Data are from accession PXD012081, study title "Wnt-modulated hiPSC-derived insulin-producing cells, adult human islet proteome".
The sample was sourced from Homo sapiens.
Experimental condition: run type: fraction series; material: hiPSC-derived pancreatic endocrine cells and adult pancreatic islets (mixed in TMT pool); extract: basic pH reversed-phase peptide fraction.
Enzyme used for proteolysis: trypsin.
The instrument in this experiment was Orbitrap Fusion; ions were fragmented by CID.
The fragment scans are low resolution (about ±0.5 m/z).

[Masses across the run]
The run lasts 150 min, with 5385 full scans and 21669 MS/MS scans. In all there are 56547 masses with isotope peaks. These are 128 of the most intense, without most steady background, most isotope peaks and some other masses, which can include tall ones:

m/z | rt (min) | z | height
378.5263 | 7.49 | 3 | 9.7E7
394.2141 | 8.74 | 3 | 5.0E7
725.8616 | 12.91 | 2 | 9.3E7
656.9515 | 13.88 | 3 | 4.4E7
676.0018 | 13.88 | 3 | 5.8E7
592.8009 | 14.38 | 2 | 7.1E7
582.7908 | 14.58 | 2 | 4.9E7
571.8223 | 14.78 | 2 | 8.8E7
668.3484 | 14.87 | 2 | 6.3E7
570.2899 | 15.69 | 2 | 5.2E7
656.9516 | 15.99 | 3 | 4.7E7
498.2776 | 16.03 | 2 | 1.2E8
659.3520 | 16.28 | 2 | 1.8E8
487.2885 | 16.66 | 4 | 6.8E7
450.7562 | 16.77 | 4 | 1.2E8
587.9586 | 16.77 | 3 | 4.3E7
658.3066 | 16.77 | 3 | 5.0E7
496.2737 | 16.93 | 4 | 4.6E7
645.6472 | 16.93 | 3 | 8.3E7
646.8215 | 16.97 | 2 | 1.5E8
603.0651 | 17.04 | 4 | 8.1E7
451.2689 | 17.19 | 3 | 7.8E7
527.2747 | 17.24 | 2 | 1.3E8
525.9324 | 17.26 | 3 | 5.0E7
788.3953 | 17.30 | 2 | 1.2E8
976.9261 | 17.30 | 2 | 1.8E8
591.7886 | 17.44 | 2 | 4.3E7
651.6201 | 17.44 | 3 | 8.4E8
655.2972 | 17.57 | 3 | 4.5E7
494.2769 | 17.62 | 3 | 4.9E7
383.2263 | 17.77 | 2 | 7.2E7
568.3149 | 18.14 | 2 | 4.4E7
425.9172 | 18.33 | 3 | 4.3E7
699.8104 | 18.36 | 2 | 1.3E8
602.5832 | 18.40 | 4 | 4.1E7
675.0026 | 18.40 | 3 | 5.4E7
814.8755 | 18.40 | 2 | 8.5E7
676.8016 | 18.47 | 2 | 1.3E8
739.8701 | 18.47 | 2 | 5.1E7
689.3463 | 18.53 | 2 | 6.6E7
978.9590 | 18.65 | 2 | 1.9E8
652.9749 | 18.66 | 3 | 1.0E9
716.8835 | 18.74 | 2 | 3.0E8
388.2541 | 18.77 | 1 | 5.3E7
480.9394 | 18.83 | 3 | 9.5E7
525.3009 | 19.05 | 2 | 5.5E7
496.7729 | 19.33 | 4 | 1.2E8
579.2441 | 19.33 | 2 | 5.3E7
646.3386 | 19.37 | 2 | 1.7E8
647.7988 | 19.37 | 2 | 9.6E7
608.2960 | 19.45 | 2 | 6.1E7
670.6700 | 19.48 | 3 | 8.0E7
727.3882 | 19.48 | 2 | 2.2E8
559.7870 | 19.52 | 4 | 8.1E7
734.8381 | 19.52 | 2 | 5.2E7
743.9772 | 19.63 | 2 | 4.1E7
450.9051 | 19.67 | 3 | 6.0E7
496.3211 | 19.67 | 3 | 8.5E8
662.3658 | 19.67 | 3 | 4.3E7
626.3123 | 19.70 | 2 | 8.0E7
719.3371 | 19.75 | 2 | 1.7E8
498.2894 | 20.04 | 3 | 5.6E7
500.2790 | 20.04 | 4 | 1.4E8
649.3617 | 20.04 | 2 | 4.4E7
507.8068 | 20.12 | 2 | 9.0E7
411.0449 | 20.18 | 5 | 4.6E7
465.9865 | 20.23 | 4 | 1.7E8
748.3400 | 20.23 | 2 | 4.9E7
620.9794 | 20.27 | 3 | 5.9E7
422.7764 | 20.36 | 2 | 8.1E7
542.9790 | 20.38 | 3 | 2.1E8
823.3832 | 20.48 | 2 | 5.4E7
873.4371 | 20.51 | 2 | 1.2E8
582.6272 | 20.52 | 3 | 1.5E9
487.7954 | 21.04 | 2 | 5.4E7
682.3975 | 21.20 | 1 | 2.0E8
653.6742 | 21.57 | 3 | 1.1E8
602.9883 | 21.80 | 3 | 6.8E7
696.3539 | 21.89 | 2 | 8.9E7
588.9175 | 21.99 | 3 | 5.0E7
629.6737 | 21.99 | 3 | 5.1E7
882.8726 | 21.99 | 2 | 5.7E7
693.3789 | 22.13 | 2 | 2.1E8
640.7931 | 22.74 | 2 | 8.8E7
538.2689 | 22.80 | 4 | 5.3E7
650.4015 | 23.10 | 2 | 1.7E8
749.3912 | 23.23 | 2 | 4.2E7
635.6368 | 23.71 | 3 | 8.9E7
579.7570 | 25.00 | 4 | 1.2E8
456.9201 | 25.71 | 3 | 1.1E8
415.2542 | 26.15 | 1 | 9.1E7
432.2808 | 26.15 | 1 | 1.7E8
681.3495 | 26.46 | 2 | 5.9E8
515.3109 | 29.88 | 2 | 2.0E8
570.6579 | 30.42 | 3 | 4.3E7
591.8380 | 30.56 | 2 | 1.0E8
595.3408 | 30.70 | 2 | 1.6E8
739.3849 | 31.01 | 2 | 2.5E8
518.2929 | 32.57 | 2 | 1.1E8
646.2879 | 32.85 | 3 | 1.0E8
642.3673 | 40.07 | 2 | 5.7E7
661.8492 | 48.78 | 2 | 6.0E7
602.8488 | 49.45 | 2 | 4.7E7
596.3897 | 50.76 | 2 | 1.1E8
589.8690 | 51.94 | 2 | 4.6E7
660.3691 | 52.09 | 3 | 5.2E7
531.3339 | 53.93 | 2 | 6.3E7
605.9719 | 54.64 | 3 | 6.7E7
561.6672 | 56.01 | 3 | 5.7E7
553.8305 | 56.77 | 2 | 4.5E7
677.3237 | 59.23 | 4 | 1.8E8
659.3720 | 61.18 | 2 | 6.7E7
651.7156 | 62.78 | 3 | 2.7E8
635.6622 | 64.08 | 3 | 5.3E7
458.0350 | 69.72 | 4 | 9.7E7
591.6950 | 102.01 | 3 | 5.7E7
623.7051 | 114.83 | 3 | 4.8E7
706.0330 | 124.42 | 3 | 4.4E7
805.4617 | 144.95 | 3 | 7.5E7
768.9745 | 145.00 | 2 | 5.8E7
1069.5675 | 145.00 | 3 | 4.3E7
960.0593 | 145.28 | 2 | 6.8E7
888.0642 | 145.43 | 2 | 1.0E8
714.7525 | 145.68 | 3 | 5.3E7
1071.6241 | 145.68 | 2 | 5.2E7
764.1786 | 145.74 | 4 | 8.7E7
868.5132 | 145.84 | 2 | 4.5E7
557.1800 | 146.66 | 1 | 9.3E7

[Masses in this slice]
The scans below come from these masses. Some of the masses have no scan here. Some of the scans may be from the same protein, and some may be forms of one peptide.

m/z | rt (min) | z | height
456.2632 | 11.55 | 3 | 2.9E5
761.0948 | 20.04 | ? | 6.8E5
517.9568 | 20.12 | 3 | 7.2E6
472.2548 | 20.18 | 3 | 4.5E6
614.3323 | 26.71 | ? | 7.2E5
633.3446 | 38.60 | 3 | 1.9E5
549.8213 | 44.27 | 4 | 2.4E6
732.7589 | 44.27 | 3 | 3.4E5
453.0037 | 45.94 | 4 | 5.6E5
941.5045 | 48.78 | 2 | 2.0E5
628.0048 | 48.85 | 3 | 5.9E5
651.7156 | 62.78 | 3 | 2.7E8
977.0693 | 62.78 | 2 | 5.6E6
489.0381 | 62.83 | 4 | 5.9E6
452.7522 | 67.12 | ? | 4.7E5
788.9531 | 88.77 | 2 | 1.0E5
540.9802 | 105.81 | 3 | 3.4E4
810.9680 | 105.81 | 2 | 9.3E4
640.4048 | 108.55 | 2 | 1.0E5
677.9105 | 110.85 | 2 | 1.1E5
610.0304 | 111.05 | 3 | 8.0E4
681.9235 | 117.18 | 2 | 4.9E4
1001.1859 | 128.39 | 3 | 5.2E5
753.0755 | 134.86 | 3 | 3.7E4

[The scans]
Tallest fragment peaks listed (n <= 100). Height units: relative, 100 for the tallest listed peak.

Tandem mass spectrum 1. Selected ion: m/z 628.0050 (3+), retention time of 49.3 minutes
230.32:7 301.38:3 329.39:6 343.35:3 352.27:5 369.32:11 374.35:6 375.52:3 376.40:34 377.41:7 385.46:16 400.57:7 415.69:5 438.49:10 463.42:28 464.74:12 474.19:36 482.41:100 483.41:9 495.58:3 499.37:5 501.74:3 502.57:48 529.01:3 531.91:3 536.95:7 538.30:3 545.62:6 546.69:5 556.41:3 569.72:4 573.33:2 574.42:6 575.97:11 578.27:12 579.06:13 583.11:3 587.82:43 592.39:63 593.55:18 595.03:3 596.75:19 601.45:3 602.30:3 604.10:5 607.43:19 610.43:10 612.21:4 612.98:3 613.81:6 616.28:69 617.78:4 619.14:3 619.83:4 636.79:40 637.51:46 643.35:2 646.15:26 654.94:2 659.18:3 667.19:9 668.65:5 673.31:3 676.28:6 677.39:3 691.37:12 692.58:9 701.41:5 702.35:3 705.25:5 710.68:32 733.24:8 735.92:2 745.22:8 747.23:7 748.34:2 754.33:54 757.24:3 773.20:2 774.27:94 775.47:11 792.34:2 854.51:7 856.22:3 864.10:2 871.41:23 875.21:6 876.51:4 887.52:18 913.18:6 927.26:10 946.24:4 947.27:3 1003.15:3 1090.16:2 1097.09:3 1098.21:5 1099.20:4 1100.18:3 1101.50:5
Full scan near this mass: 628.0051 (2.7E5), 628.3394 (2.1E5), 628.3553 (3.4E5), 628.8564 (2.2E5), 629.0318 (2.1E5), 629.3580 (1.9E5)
Proposed sequence: (tmt)-AM(ox)DLAQAGSTVESK(tmt), 99%
Labelled peaks: b1 (301.38), y1 (376.40), y1 isotope (377.41), b6^2+ (438.49), y2 (463.42), b7-18^2+ (464.74), b7^2+ (474.19), b8^2+ (502.57), y3 (592.39), y3 isotope (593.55), b10^2+ (596.75), b11-18^2+ (636.79), b11^2+ (646.15), b4 (676.28), b4 isotope (677.39), y4 (691.37), b12^2+ (710.68), b13^2+ (754.33)

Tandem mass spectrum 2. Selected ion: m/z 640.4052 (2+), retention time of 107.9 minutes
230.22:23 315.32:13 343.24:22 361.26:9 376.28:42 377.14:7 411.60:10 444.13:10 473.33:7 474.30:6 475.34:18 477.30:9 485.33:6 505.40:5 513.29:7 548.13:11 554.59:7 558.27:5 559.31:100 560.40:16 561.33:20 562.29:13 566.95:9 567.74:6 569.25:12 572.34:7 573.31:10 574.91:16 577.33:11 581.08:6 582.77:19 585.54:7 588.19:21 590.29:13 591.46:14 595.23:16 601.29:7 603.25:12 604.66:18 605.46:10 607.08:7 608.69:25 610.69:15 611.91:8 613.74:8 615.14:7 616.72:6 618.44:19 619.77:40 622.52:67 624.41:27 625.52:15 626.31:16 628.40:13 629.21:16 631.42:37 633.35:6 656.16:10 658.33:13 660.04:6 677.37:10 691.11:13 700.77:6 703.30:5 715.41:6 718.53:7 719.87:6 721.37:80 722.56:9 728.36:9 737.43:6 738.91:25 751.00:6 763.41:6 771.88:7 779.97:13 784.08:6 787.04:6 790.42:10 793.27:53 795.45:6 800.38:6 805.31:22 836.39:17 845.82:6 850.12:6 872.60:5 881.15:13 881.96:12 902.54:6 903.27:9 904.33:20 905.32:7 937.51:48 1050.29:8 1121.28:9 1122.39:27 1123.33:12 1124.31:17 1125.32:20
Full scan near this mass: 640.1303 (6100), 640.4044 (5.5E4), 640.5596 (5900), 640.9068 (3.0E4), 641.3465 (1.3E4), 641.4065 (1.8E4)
Proposed sequence: (tmt)-ITDVFVK(tmt), 99%
Labelled peaks: a1 (315.32), b1 (343.24), y4^2+ (361.26), y1 (376.28), y1 isotope (377.14), b2 (444.13), y2 (475.34), b3 (559.31), b3 isotope (560.40), y3 (622.52), parent-18^2+ (631.42), b4 (658.33), y4 (721.37), y4 isotope (722.56), b5 (805.31), y5 (836.39), b6 (904.33), b6 isotope (905.32), y6 (937.51)

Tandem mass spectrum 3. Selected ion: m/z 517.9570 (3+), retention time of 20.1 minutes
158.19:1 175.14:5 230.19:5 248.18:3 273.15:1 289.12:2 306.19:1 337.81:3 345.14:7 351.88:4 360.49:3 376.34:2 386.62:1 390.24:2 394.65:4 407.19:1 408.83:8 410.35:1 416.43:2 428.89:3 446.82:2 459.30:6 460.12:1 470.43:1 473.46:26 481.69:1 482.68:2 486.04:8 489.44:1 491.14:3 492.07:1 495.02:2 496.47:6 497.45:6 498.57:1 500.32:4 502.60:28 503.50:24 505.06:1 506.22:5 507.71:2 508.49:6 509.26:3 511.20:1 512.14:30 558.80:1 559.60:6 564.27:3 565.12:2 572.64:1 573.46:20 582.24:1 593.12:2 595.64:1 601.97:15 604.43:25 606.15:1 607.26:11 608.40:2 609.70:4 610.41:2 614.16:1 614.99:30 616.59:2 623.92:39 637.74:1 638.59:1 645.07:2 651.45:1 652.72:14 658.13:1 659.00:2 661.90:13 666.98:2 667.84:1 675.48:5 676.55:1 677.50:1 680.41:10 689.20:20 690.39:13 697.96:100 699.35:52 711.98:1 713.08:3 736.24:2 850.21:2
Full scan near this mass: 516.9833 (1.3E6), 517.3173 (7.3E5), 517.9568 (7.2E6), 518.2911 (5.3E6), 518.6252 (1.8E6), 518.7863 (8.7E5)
Proposed sequence: (tmt)-DK(tmt)NESLTMR, 99%
Labelled peaks: y1 (175.14), b1 (345.14), b4^2+ (473.46), parent-18^3+ (512.14), b6^2+ (573.46), y8^2+ (604.43), y5 (607.26), y5 isotope (608.40), b7-18^2+ (614.99), b7^2+ (623.92), b8-18^2+ (680.41), b8^2+ (689.20)

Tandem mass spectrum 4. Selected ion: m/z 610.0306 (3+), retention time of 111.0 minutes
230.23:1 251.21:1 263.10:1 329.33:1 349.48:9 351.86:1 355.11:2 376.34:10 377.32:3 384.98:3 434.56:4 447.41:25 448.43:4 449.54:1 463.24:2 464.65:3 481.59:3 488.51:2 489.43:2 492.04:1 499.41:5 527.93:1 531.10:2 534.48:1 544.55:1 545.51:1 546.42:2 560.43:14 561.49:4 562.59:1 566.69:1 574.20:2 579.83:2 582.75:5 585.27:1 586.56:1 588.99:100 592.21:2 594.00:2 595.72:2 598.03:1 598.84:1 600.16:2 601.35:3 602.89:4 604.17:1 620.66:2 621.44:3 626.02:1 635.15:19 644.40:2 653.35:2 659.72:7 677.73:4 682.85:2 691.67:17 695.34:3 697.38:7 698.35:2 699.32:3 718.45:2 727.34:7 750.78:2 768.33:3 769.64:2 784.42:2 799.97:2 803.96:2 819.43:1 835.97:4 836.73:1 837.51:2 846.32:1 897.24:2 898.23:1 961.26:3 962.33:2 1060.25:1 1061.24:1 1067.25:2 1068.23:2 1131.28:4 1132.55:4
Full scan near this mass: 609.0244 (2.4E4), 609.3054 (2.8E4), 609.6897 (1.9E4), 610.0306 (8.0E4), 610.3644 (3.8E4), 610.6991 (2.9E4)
Proposed sequence: (tmt)-VAVTVM(ox)DVAHLAK(tmt), 99%
Labelled peaks: y4^2+ (349.48), y1 (376.34), y1 isotope (377.32), y2 (447.41), y2 isotope (448.43), b3 (499.41), y3 (560.43), y3 isotope (561.49), b10^2+ (635.15), b11^2+ (691.67), y4 (697.38), y4 isotope (698.35), b5 (699.32), y5 (768.33)

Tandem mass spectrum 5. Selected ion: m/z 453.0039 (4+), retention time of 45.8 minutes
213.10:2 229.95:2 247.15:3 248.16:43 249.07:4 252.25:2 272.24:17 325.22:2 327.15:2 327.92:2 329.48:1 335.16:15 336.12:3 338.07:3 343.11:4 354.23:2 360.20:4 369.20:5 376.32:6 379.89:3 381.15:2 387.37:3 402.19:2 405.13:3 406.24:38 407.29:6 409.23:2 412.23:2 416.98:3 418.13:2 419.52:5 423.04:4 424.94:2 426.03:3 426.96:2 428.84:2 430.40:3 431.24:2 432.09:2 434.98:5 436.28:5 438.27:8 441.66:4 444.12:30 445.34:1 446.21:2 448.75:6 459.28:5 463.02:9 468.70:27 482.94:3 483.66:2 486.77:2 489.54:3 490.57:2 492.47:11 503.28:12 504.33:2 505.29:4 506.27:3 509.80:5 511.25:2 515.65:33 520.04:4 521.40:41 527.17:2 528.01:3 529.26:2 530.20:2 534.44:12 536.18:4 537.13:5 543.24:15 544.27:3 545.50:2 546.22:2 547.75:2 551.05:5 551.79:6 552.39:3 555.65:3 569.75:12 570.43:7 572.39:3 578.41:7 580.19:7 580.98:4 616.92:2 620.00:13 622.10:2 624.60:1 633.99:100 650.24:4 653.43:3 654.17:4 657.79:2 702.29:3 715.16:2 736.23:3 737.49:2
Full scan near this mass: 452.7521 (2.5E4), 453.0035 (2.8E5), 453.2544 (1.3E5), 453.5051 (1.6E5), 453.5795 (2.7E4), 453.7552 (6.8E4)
Proposed sequence: (tmt)-LTVEFM(ox)HYIIAAR, 75%
Labelled peaks: y5^2+ or b3^2+ (272.24), b1 (343.11), b2 (444.12), y5 or b3 (543.24), y9^2+ (569.75), y10^2+ or b8^2+ (633.99)

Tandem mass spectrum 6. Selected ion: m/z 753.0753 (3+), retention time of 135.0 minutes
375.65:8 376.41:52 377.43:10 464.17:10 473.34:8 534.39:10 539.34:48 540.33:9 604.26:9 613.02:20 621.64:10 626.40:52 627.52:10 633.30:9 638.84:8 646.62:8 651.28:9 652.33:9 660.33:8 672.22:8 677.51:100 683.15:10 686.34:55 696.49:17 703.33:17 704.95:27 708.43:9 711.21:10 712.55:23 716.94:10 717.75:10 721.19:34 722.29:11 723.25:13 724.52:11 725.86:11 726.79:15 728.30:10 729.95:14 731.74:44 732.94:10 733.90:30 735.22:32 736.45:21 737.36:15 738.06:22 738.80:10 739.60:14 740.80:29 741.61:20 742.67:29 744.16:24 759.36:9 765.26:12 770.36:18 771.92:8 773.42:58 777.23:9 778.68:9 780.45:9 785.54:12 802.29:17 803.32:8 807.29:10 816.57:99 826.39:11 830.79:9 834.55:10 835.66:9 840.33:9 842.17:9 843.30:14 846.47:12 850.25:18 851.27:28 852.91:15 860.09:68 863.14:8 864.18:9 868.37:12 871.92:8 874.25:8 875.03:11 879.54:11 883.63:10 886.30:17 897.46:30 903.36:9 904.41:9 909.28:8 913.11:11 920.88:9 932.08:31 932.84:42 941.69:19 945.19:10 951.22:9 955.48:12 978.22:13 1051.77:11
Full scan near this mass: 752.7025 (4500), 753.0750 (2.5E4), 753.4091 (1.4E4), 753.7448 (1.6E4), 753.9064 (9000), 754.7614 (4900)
Proposed sequence: (tmt)-QQIINEEGTELFSYK(tmt), 90%
Labelled peaks: y1 (376.41), y1 isotope (377.43), y2 (539.34), y2 isotope (540.33), y3 (626.40), y3 isotope (627.52), b10-18^2+ (677.51), b10^2+ (686.34), b4 (712.55), y4 (773.42), b12^2+ (816.57), b13^2+ (860.09), b14^2+ or y14-18^2+ (941.69), b6 (955.48)

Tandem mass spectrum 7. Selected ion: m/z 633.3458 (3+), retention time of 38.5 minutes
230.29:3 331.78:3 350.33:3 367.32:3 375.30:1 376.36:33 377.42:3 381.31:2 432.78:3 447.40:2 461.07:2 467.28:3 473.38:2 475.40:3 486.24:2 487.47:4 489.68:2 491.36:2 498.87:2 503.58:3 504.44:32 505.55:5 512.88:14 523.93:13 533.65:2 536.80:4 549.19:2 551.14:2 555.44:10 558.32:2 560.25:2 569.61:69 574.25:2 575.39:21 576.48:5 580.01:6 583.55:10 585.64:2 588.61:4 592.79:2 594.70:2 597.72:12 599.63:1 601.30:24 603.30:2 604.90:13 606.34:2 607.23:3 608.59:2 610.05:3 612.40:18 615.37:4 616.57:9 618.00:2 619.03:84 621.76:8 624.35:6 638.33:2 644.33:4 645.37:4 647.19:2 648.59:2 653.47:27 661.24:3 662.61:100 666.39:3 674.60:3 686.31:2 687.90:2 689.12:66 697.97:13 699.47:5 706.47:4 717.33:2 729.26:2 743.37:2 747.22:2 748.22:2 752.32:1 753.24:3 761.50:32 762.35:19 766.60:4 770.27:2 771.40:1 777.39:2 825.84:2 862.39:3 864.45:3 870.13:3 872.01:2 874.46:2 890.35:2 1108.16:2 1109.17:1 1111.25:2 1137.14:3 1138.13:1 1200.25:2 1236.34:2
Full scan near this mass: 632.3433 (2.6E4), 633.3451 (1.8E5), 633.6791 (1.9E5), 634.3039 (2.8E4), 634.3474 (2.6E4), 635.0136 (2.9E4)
Proposed sequence: (tmt)-HPSSPEC(cam)LVSAQK(tmt), 99%
Labelled peaks: y4^2+ (331.78), b1 (367.32), y1 (376.36), y1 isotope (377.42), y5^2+ (381.31), b6^2+ (432.78), y2 (504.44), y2 isotope (505.55), b7^2+ (512.88), b8^2+ (569.61), y3 (575.39), y3 isotope (576.48), b9^2+ (619.03), b10-18^2+ (653.47), b10^2+ or y4 (662.61), y10^2+ (674.60), b11-18^2+ (689.12), b11^2+ (697.97), y5 (761.50), y5 isotope (762.35), y12^2+ (766.60), b6 (864.45)

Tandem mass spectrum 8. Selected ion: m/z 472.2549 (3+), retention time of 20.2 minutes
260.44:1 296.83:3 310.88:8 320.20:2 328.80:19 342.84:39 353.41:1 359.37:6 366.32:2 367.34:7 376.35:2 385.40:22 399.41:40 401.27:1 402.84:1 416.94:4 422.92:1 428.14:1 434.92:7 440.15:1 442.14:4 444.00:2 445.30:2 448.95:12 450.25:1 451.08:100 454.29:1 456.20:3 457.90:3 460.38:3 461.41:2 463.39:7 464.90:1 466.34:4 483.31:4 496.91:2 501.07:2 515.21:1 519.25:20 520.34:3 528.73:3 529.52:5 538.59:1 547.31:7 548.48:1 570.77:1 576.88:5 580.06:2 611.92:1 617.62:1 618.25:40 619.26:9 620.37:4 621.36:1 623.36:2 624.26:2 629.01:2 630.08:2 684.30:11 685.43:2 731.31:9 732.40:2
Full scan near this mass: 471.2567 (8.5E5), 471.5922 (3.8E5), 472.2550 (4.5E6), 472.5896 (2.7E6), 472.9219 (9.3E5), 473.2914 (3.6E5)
Proposed sequence: (tmt)-VAM(ox)HLVC(cam)PSR, 99%
Labelled peaks: b4^2+ (342.84), y6^2+ (366.32), b5^2+ (399.41), y7^2+ (434.92), b6^2+ (448.95), y4 or a3 (519.25), b7^2+ (528.73), b3 (547.31), b3 isotope (548.48), y5 (618.25), y5 isotope (619.26), b4 (684.30), b4 isotope (685.43), y6 (731.31), y6 isotope (732.40)

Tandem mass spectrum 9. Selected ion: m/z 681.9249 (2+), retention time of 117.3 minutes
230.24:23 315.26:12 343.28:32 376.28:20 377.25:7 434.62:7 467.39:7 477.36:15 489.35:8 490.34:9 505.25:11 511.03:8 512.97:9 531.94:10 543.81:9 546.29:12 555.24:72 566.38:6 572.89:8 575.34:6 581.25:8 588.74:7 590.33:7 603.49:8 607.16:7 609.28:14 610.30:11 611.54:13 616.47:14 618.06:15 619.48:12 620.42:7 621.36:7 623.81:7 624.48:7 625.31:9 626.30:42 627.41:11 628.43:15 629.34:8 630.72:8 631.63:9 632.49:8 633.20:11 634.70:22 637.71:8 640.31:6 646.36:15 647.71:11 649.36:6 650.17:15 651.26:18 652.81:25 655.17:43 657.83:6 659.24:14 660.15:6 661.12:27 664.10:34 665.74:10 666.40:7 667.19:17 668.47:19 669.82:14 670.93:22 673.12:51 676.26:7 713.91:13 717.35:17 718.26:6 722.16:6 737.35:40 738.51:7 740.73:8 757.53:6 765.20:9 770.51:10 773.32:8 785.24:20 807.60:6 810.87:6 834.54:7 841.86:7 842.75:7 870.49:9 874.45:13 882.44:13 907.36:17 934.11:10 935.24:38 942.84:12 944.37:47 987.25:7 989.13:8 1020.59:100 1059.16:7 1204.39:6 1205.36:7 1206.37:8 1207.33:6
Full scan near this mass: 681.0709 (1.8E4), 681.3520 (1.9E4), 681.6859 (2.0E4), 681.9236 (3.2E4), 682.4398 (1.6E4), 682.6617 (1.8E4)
Proposed sequence: (tmt)-LPADFITK(tmt), 75%
Labelled peaks: a1 (315.26), b1 (343.28), y1 (376.28), y2 (477.36), y7^2+ (511.03), y3 (590.33), b4 (626.30), b4 isotope (627.41), parent-18^2+ (673.12), y4 (737.35), y4 isotope (738.51), b5 (773.32), y5-18 (834.54), y7 (1020.59)

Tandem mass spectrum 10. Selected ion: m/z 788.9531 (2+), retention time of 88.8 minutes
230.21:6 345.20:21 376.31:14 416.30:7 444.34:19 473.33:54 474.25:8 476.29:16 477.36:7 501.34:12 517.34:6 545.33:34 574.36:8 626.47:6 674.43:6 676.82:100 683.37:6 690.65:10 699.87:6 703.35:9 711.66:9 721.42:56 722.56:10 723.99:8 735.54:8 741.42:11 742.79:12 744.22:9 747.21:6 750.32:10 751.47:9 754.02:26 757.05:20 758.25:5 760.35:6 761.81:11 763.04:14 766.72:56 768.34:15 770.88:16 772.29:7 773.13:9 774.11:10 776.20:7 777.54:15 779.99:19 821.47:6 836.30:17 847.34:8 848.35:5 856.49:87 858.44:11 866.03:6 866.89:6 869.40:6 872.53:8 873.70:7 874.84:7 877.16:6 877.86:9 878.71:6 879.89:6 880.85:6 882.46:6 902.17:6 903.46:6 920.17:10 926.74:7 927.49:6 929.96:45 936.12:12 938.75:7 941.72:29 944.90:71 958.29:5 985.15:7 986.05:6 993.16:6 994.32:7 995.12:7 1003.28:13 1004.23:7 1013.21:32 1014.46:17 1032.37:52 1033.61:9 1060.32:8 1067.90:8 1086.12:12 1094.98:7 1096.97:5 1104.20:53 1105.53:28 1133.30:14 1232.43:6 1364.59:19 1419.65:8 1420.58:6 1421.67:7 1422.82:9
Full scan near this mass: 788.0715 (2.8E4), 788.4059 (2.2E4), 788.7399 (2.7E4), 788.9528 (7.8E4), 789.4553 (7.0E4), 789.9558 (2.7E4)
Proposed sequence: (tmt)-DVTPVDFTPK(tmt), 99%
Labelled peaks: b1 (345.20), y1 (376.31), a2 (416.30), b2 (444.34), y2 (473.33), y2 isotope (474.25), a3 (517.34), b3 (545.33), y3 (574.36), y4-18 (703.35), y4 (721.42), y4 isotope (722.56), b5 (741.42), parent-18^2+ (779.99), b6 (856.49)

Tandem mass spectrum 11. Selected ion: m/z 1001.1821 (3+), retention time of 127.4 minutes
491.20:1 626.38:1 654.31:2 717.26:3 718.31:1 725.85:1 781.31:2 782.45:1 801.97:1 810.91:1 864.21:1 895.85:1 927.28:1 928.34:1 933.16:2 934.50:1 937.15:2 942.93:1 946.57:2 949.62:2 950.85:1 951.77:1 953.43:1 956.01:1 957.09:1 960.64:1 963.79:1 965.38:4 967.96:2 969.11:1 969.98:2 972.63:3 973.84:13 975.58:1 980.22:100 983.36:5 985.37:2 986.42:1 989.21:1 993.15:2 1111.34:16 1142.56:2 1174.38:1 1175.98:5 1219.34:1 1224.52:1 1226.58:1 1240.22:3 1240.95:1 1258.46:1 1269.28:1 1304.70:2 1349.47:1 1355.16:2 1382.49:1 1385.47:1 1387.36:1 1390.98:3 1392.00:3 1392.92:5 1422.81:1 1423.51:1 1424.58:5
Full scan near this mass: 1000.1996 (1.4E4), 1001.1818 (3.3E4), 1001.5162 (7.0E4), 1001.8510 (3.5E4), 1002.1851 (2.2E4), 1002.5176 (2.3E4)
Proposed sequence: (tmt)-TC(cam)YPLESRPSLSLGTITDEEM(ox)K(tmt), 90%
Labelled peaks: b3 (654.31), y4 (781.31), y4 isotope (782.45), b15^2+ (946.57), b18^2+ (1111.34), b19^2+ (1175.98), b20^2+ (1240.22)

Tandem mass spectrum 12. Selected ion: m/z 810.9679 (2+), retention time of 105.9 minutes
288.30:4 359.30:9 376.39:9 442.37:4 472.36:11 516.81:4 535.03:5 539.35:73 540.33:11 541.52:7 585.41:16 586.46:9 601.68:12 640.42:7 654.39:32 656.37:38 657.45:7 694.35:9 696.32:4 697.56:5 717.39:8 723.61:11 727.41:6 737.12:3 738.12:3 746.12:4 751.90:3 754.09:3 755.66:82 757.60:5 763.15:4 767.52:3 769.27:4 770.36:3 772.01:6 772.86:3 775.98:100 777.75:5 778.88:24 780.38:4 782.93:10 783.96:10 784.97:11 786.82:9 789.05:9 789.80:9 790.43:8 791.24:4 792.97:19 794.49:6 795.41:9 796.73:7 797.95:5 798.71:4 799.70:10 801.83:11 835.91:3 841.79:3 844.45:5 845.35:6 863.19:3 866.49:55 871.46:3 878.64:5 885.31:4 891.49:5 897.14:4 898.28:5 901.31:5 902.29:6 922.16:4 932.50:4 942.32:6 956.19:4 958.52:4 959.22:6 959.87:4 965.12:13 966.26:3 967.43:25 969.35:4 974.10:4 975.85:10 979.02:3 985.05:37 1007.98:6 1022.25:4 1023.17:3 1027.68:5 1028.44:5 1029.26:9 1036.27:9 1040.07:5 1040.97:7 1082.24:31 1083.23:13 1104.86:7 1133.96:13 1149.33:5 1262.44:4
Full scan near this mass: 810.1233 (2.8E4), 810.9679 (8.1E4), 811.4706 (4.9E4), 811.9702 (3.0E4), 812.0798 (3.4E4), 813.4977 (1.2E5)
Proposed sequence: (tmt)-ELLAVPDN(deam)YK(tmt), 99%
Labelled peaks: b1 (359.30), y1 (376.39), b2 (472.36), y2 (539.35), y2 isotope (540.33), b3 (585.41), y3 (654.39), b4 (656.37), b4 isotope (657.45), b5 (755.66), y4 (769.27), parent-18^2+ (801.83), y5 (866.49), b7 (967.43)

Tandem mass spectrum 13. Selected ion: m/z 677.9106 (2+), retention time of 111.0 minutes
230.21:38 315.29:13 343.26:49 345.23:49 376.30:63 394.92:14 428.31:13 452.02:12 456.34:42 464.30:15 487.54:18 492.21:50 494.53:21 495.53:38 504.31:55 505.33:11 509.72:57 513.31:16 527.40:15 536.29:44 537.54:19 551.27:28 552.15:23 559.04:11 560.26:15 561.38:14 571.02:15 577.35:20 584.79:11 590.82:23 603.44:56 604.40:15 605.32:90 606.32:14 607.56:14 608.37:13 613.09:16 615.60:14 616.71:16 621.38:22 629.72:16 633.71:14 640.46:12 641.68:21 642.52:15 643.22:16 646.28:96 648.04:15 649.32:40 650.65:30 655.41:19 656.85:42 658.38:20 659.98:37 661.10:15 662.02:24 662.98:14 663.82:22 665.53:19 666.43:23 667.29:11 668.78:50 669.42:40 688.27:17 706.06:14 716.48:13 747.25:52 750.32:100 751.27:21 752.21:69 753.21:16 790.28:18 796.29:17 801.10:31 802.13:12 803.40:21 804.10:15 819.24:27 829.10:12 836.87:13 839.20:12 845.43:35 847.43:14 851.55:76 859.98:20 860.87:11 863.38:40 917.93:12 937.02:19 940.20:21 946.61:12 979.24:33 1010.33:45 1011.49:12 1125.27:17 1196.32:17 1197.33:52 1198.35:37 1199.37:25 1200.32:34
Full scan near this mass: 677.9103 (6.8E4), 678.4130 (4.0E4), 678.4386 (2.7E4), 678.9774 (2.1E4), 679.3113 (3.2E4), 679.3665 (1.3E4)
Proposed sequence: (tmt)-DFIFVQK(tmt), 95%
Labelled peaks: b1 (345.23), y1 (376.30), a2 (464.30), b2 (492.21), y2 (504.31), y2 isotope (505.33), a3 (577.35), y3 (603.44), y3 isotope (604.40), b3 (605.32), b3 isotope (606.32), parent-18^2+ (668.78), y4 (750.32), y4 isotope (751.27), b4 (752.21), b4 isotope (753.21), b5 (851.55), y5 (863.38), y6 (1010.33), y6 isotope (1011.49)

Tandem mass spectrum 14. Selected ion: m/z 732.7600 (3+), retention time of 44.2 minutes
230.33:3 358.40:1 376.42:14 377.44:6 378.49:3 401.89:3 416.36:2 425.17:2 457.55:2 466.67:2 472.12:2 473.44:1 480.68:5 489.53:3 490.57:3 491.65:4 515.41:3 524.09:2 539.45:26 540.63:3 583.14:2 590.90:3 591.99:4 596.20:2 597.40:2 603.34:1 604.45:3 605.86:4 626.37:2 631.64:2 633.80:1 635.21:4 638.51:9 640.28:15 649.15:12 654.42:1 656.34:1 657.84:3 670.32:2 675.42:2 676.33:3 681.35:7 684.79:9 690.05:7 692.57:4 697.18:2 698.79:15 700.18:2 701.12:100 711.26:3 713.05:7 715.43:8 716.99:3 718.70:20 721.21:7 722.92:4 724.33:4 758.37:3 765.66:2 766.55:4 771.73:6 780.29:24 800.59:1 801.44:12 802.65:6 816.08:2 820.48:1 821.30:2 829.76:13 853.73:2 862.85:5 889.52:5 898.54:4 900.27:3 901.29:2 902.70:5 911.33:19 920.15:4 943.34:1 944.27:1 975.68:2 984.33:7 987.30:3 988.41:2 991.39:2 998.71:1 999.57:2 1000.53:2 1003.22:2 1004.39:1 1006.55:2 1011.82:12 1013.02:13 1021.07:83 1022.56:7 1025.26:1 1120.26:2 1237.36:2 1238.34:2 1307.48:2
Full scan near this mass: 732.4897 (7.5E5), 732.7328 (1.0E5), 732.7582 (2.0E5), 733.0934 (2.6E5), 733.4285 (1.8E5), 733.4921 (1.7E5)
Proposed sequence: (tmt)-SRK(tmt)ESYSVYVYK(tmt), 99%
Labelled peaks: y1 (376.42), y2 (539.45), y2 isotope (540.63), y3 (638.51), b7^2+ (649.15), b8^2+ (698.79), b9^2+ (780.29), y4 (801.44), b10^2+ (829.76), y10^2+ (862.85), b11^2+ (911.33)

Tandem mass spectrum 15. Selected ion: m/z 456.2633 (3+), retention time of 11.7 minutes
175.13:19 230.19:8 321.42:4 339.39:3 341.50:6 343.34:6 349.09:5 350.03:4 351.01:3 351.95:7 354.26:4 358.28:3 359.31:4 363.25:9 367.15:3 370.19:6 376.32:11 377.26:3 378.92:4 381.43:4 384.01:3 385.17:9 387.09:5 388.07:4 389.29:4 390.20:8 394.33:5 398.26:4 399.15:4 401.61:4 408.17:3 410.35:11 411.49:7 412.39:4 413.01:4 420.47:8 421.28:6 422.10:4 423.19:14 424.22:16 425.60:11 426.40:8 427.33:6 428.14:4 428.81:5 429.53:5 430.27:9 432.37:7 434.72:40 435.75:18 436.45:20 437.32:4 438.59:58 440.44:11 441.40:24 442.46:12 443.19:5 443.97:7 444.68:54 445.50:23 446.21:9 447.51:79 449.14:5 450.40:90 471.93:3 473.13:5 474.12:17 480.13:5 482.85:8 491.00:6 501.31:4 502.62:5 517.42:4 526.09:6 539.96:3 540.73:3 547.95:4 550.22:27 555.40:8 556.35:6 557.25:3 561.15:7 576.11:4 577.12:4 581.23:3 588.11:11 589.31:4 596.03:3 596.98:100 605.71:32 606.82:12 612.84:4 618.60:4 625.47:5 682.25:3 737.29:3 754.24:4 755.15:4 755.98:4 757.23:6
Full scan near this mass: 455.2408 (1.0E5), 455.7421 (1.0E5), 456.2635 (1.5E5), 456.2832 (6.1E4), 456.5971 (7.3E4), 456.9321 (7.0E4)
Proposed sequence: (tmt)-SIASHVRPDR, 95%
Labelled peaks: y1 (175.13), b5^2+ (363.25), y3 (387.09), b2 (430.27), parent-18^3+ (450.40), b3 (501.31), b9-18^2+ or b4 (588.11), b9^2+ (596.98)

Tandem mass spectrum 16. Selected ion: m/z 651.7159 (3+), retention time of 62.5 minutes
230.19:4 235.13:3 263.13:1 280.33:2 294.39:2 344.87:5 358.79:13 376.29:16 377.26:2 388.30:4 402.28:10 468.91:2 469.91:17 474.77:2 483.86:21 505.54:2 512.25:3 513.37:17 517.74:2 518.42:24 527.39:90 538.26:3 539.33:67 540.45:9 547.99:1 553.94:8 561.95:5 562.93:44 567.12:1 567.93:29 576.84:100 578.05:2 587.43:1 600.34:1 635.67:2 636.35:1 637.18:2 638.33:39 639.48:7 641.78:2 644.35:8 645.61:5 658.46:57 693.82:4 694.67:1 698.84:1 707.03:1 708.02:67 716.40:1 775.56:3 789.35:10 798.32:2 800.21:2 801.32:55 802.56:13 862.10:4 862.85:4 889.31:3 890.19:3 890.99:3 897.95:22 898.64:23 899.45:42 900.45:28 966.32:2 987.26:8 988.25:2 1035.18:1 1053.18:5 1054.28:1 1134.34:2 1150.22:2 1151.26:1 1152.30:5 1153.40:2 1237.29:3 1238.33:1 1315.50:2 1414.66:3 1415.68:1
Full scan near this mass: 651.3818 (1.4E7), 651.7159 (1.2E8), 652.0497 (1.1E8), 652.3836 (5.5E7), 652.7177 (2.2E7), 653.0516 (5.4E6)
Against scan 14, the neutral mass is about 243.13 Da lighter. Shared peaks include scan 14's y1, y2, y3 and y4. Moved by the same mass, divided by the ion's charge: that scan's b7^2+ to 527.39 (b5^2+ here), b8^2+ to 576.84 (b6^2+ here), b9^2+ to 658.46 (b7^2+ here), b10^2+ to 708.02 (b8^2+ here), b11^2+ to 789.35 (b9^2+ here).
Proposed sequence: (tmt)-K(tmt)ESYSVYVYK(tmt), 99%
Labelled peaks: b2^2+ (358.79), y1 (376.29), y1 isotope (377.26), b3^2+ (402.28), b4^2+ (483.86), b5-18^2+ (518.42), b5^2+ (527.39), y2 (539.33), y2 isotope (540.45), b6-18^2+ (567.93), b6^2+ (576.84), y3 (638.33), y3 isotope (639.48), b7^2+ (658.46), b8^2+ (708.02), a3 (775.56), b9^2+ (789.35), y4 (801.32), b7 (1315.50), b8 (1414.66), b8 isotope (1415.68)

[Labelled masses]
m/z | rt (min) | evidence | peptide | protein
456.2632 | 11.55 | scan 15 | (tmt)-SIASHVRPDR | DDX42
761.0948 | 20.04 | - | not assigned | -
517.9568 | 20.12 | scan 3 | (tmt)-DK(tmt)NESLTMR | NUMA1
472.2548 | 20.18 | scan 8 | (tmt)-VAM(ox)HLVC(cam)PSR | B4GAT1
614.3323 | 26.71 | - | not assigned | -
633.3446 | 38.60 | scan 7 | (tmt)-HPSSPEC(cam)LVSAQK(tmt) | NUMA1
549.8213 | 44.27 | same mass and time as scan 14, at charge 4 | (tmt)-SRK(tmt)ESYSVYVYK(tmt) | H2BC5 (or a close relative)
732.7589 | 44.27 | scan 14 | (tmt)-SRK(tmt)ESYSVYVYK(tmt) | H2BC5 (or a close relative)
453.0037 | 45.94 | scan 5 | (tmt)-LTVEFM(ox)HYIIAAR (uncertain) | PES1, if the peptide is right
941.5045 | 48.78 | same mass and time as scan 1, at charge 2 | (tmt)-AM(ox)DLAQAGSTVESK(tmt) | RRP12
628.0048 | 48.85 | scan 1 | (tmt)-AM(ox)DLAQAGSTVESK(tmt) | RRP12
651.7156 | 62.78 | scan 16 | (tmt)-K(tmt)ESYSVYVYK(tmt) | H2BC5 (or a close relative)
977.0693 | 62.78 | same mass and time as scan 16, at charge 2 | (tmt)-K(tmt)ESYSVYVYK(tmt) | H2BC5 (or a close relative)
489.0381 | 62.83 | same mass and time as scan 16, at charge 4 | (tmt)-K(tmt)ESYSVYVYK(tmt) | H2BC5 (or a close relative)
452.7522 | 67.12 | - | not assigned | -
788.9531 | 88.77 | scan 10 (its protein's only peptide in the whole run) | (tmt)-DVTPVDFTPK(tmt) | GPATCH1 (rests on one peptide)
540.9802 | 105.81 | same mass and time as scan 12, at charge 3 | (tmt)-ELLAVPDN(deam)YK(tmt) | PSAT1
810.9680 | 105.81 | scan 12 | (tmt)-ELLAVPDN(deam)YK(tmt) | PSAT1
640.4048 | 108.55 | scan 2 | (tmt)-ITDVFVK(tmt) | NDNF
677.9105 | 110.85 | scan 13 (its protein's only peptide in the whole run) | (tmt)-DFIFVQK(tmt) | TRERF1 (rests on one peptide)
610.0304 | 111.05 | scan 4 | (tmt)-VAVTVM(ox)DVAHLAK(tmt) | RRP12
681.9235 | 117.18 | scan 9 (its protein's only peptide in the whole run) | (tmt)-LPADFITK(tmt) (uncertain) | HPS5, if the peptide is right (rests on one peptide)
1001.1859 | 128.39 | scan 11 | (tmt)-TC(cam)YPLESRPSLSLGTITDEEM(ox)K(tmt) | NUMA1
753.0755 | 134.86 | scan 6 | (tmt)-QQIINEEGTELFSYK(tmt) | NDNF

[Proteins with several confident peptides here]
- Scans 1 and 4: 2 peptides of RRP12-like protein (RRP12, Q5JTH9). These scans cover residues 600-613 and 968-980 of its 1297 residues.
- Scans 2 and 6: 2 peptides of Protein NDNF (NDNF, Q8TB73). These scans cover residues 115-129 and 350-356 of its 568 residues.
- Scans 3, 7 and 11: 3 peptides of Nuclear mitotic apparatus protein 1 (NUMA1, Q14980). These scans cover residues 74-86, 283-291 and 1936-1957 of its 2115 residues.
- Scans 14 and 16: 2 peptides of Histone H2B type 1-D (H2BC5, P58876). These scans cover residues 33-44 of its 126 residues. Each could also come from a close relative.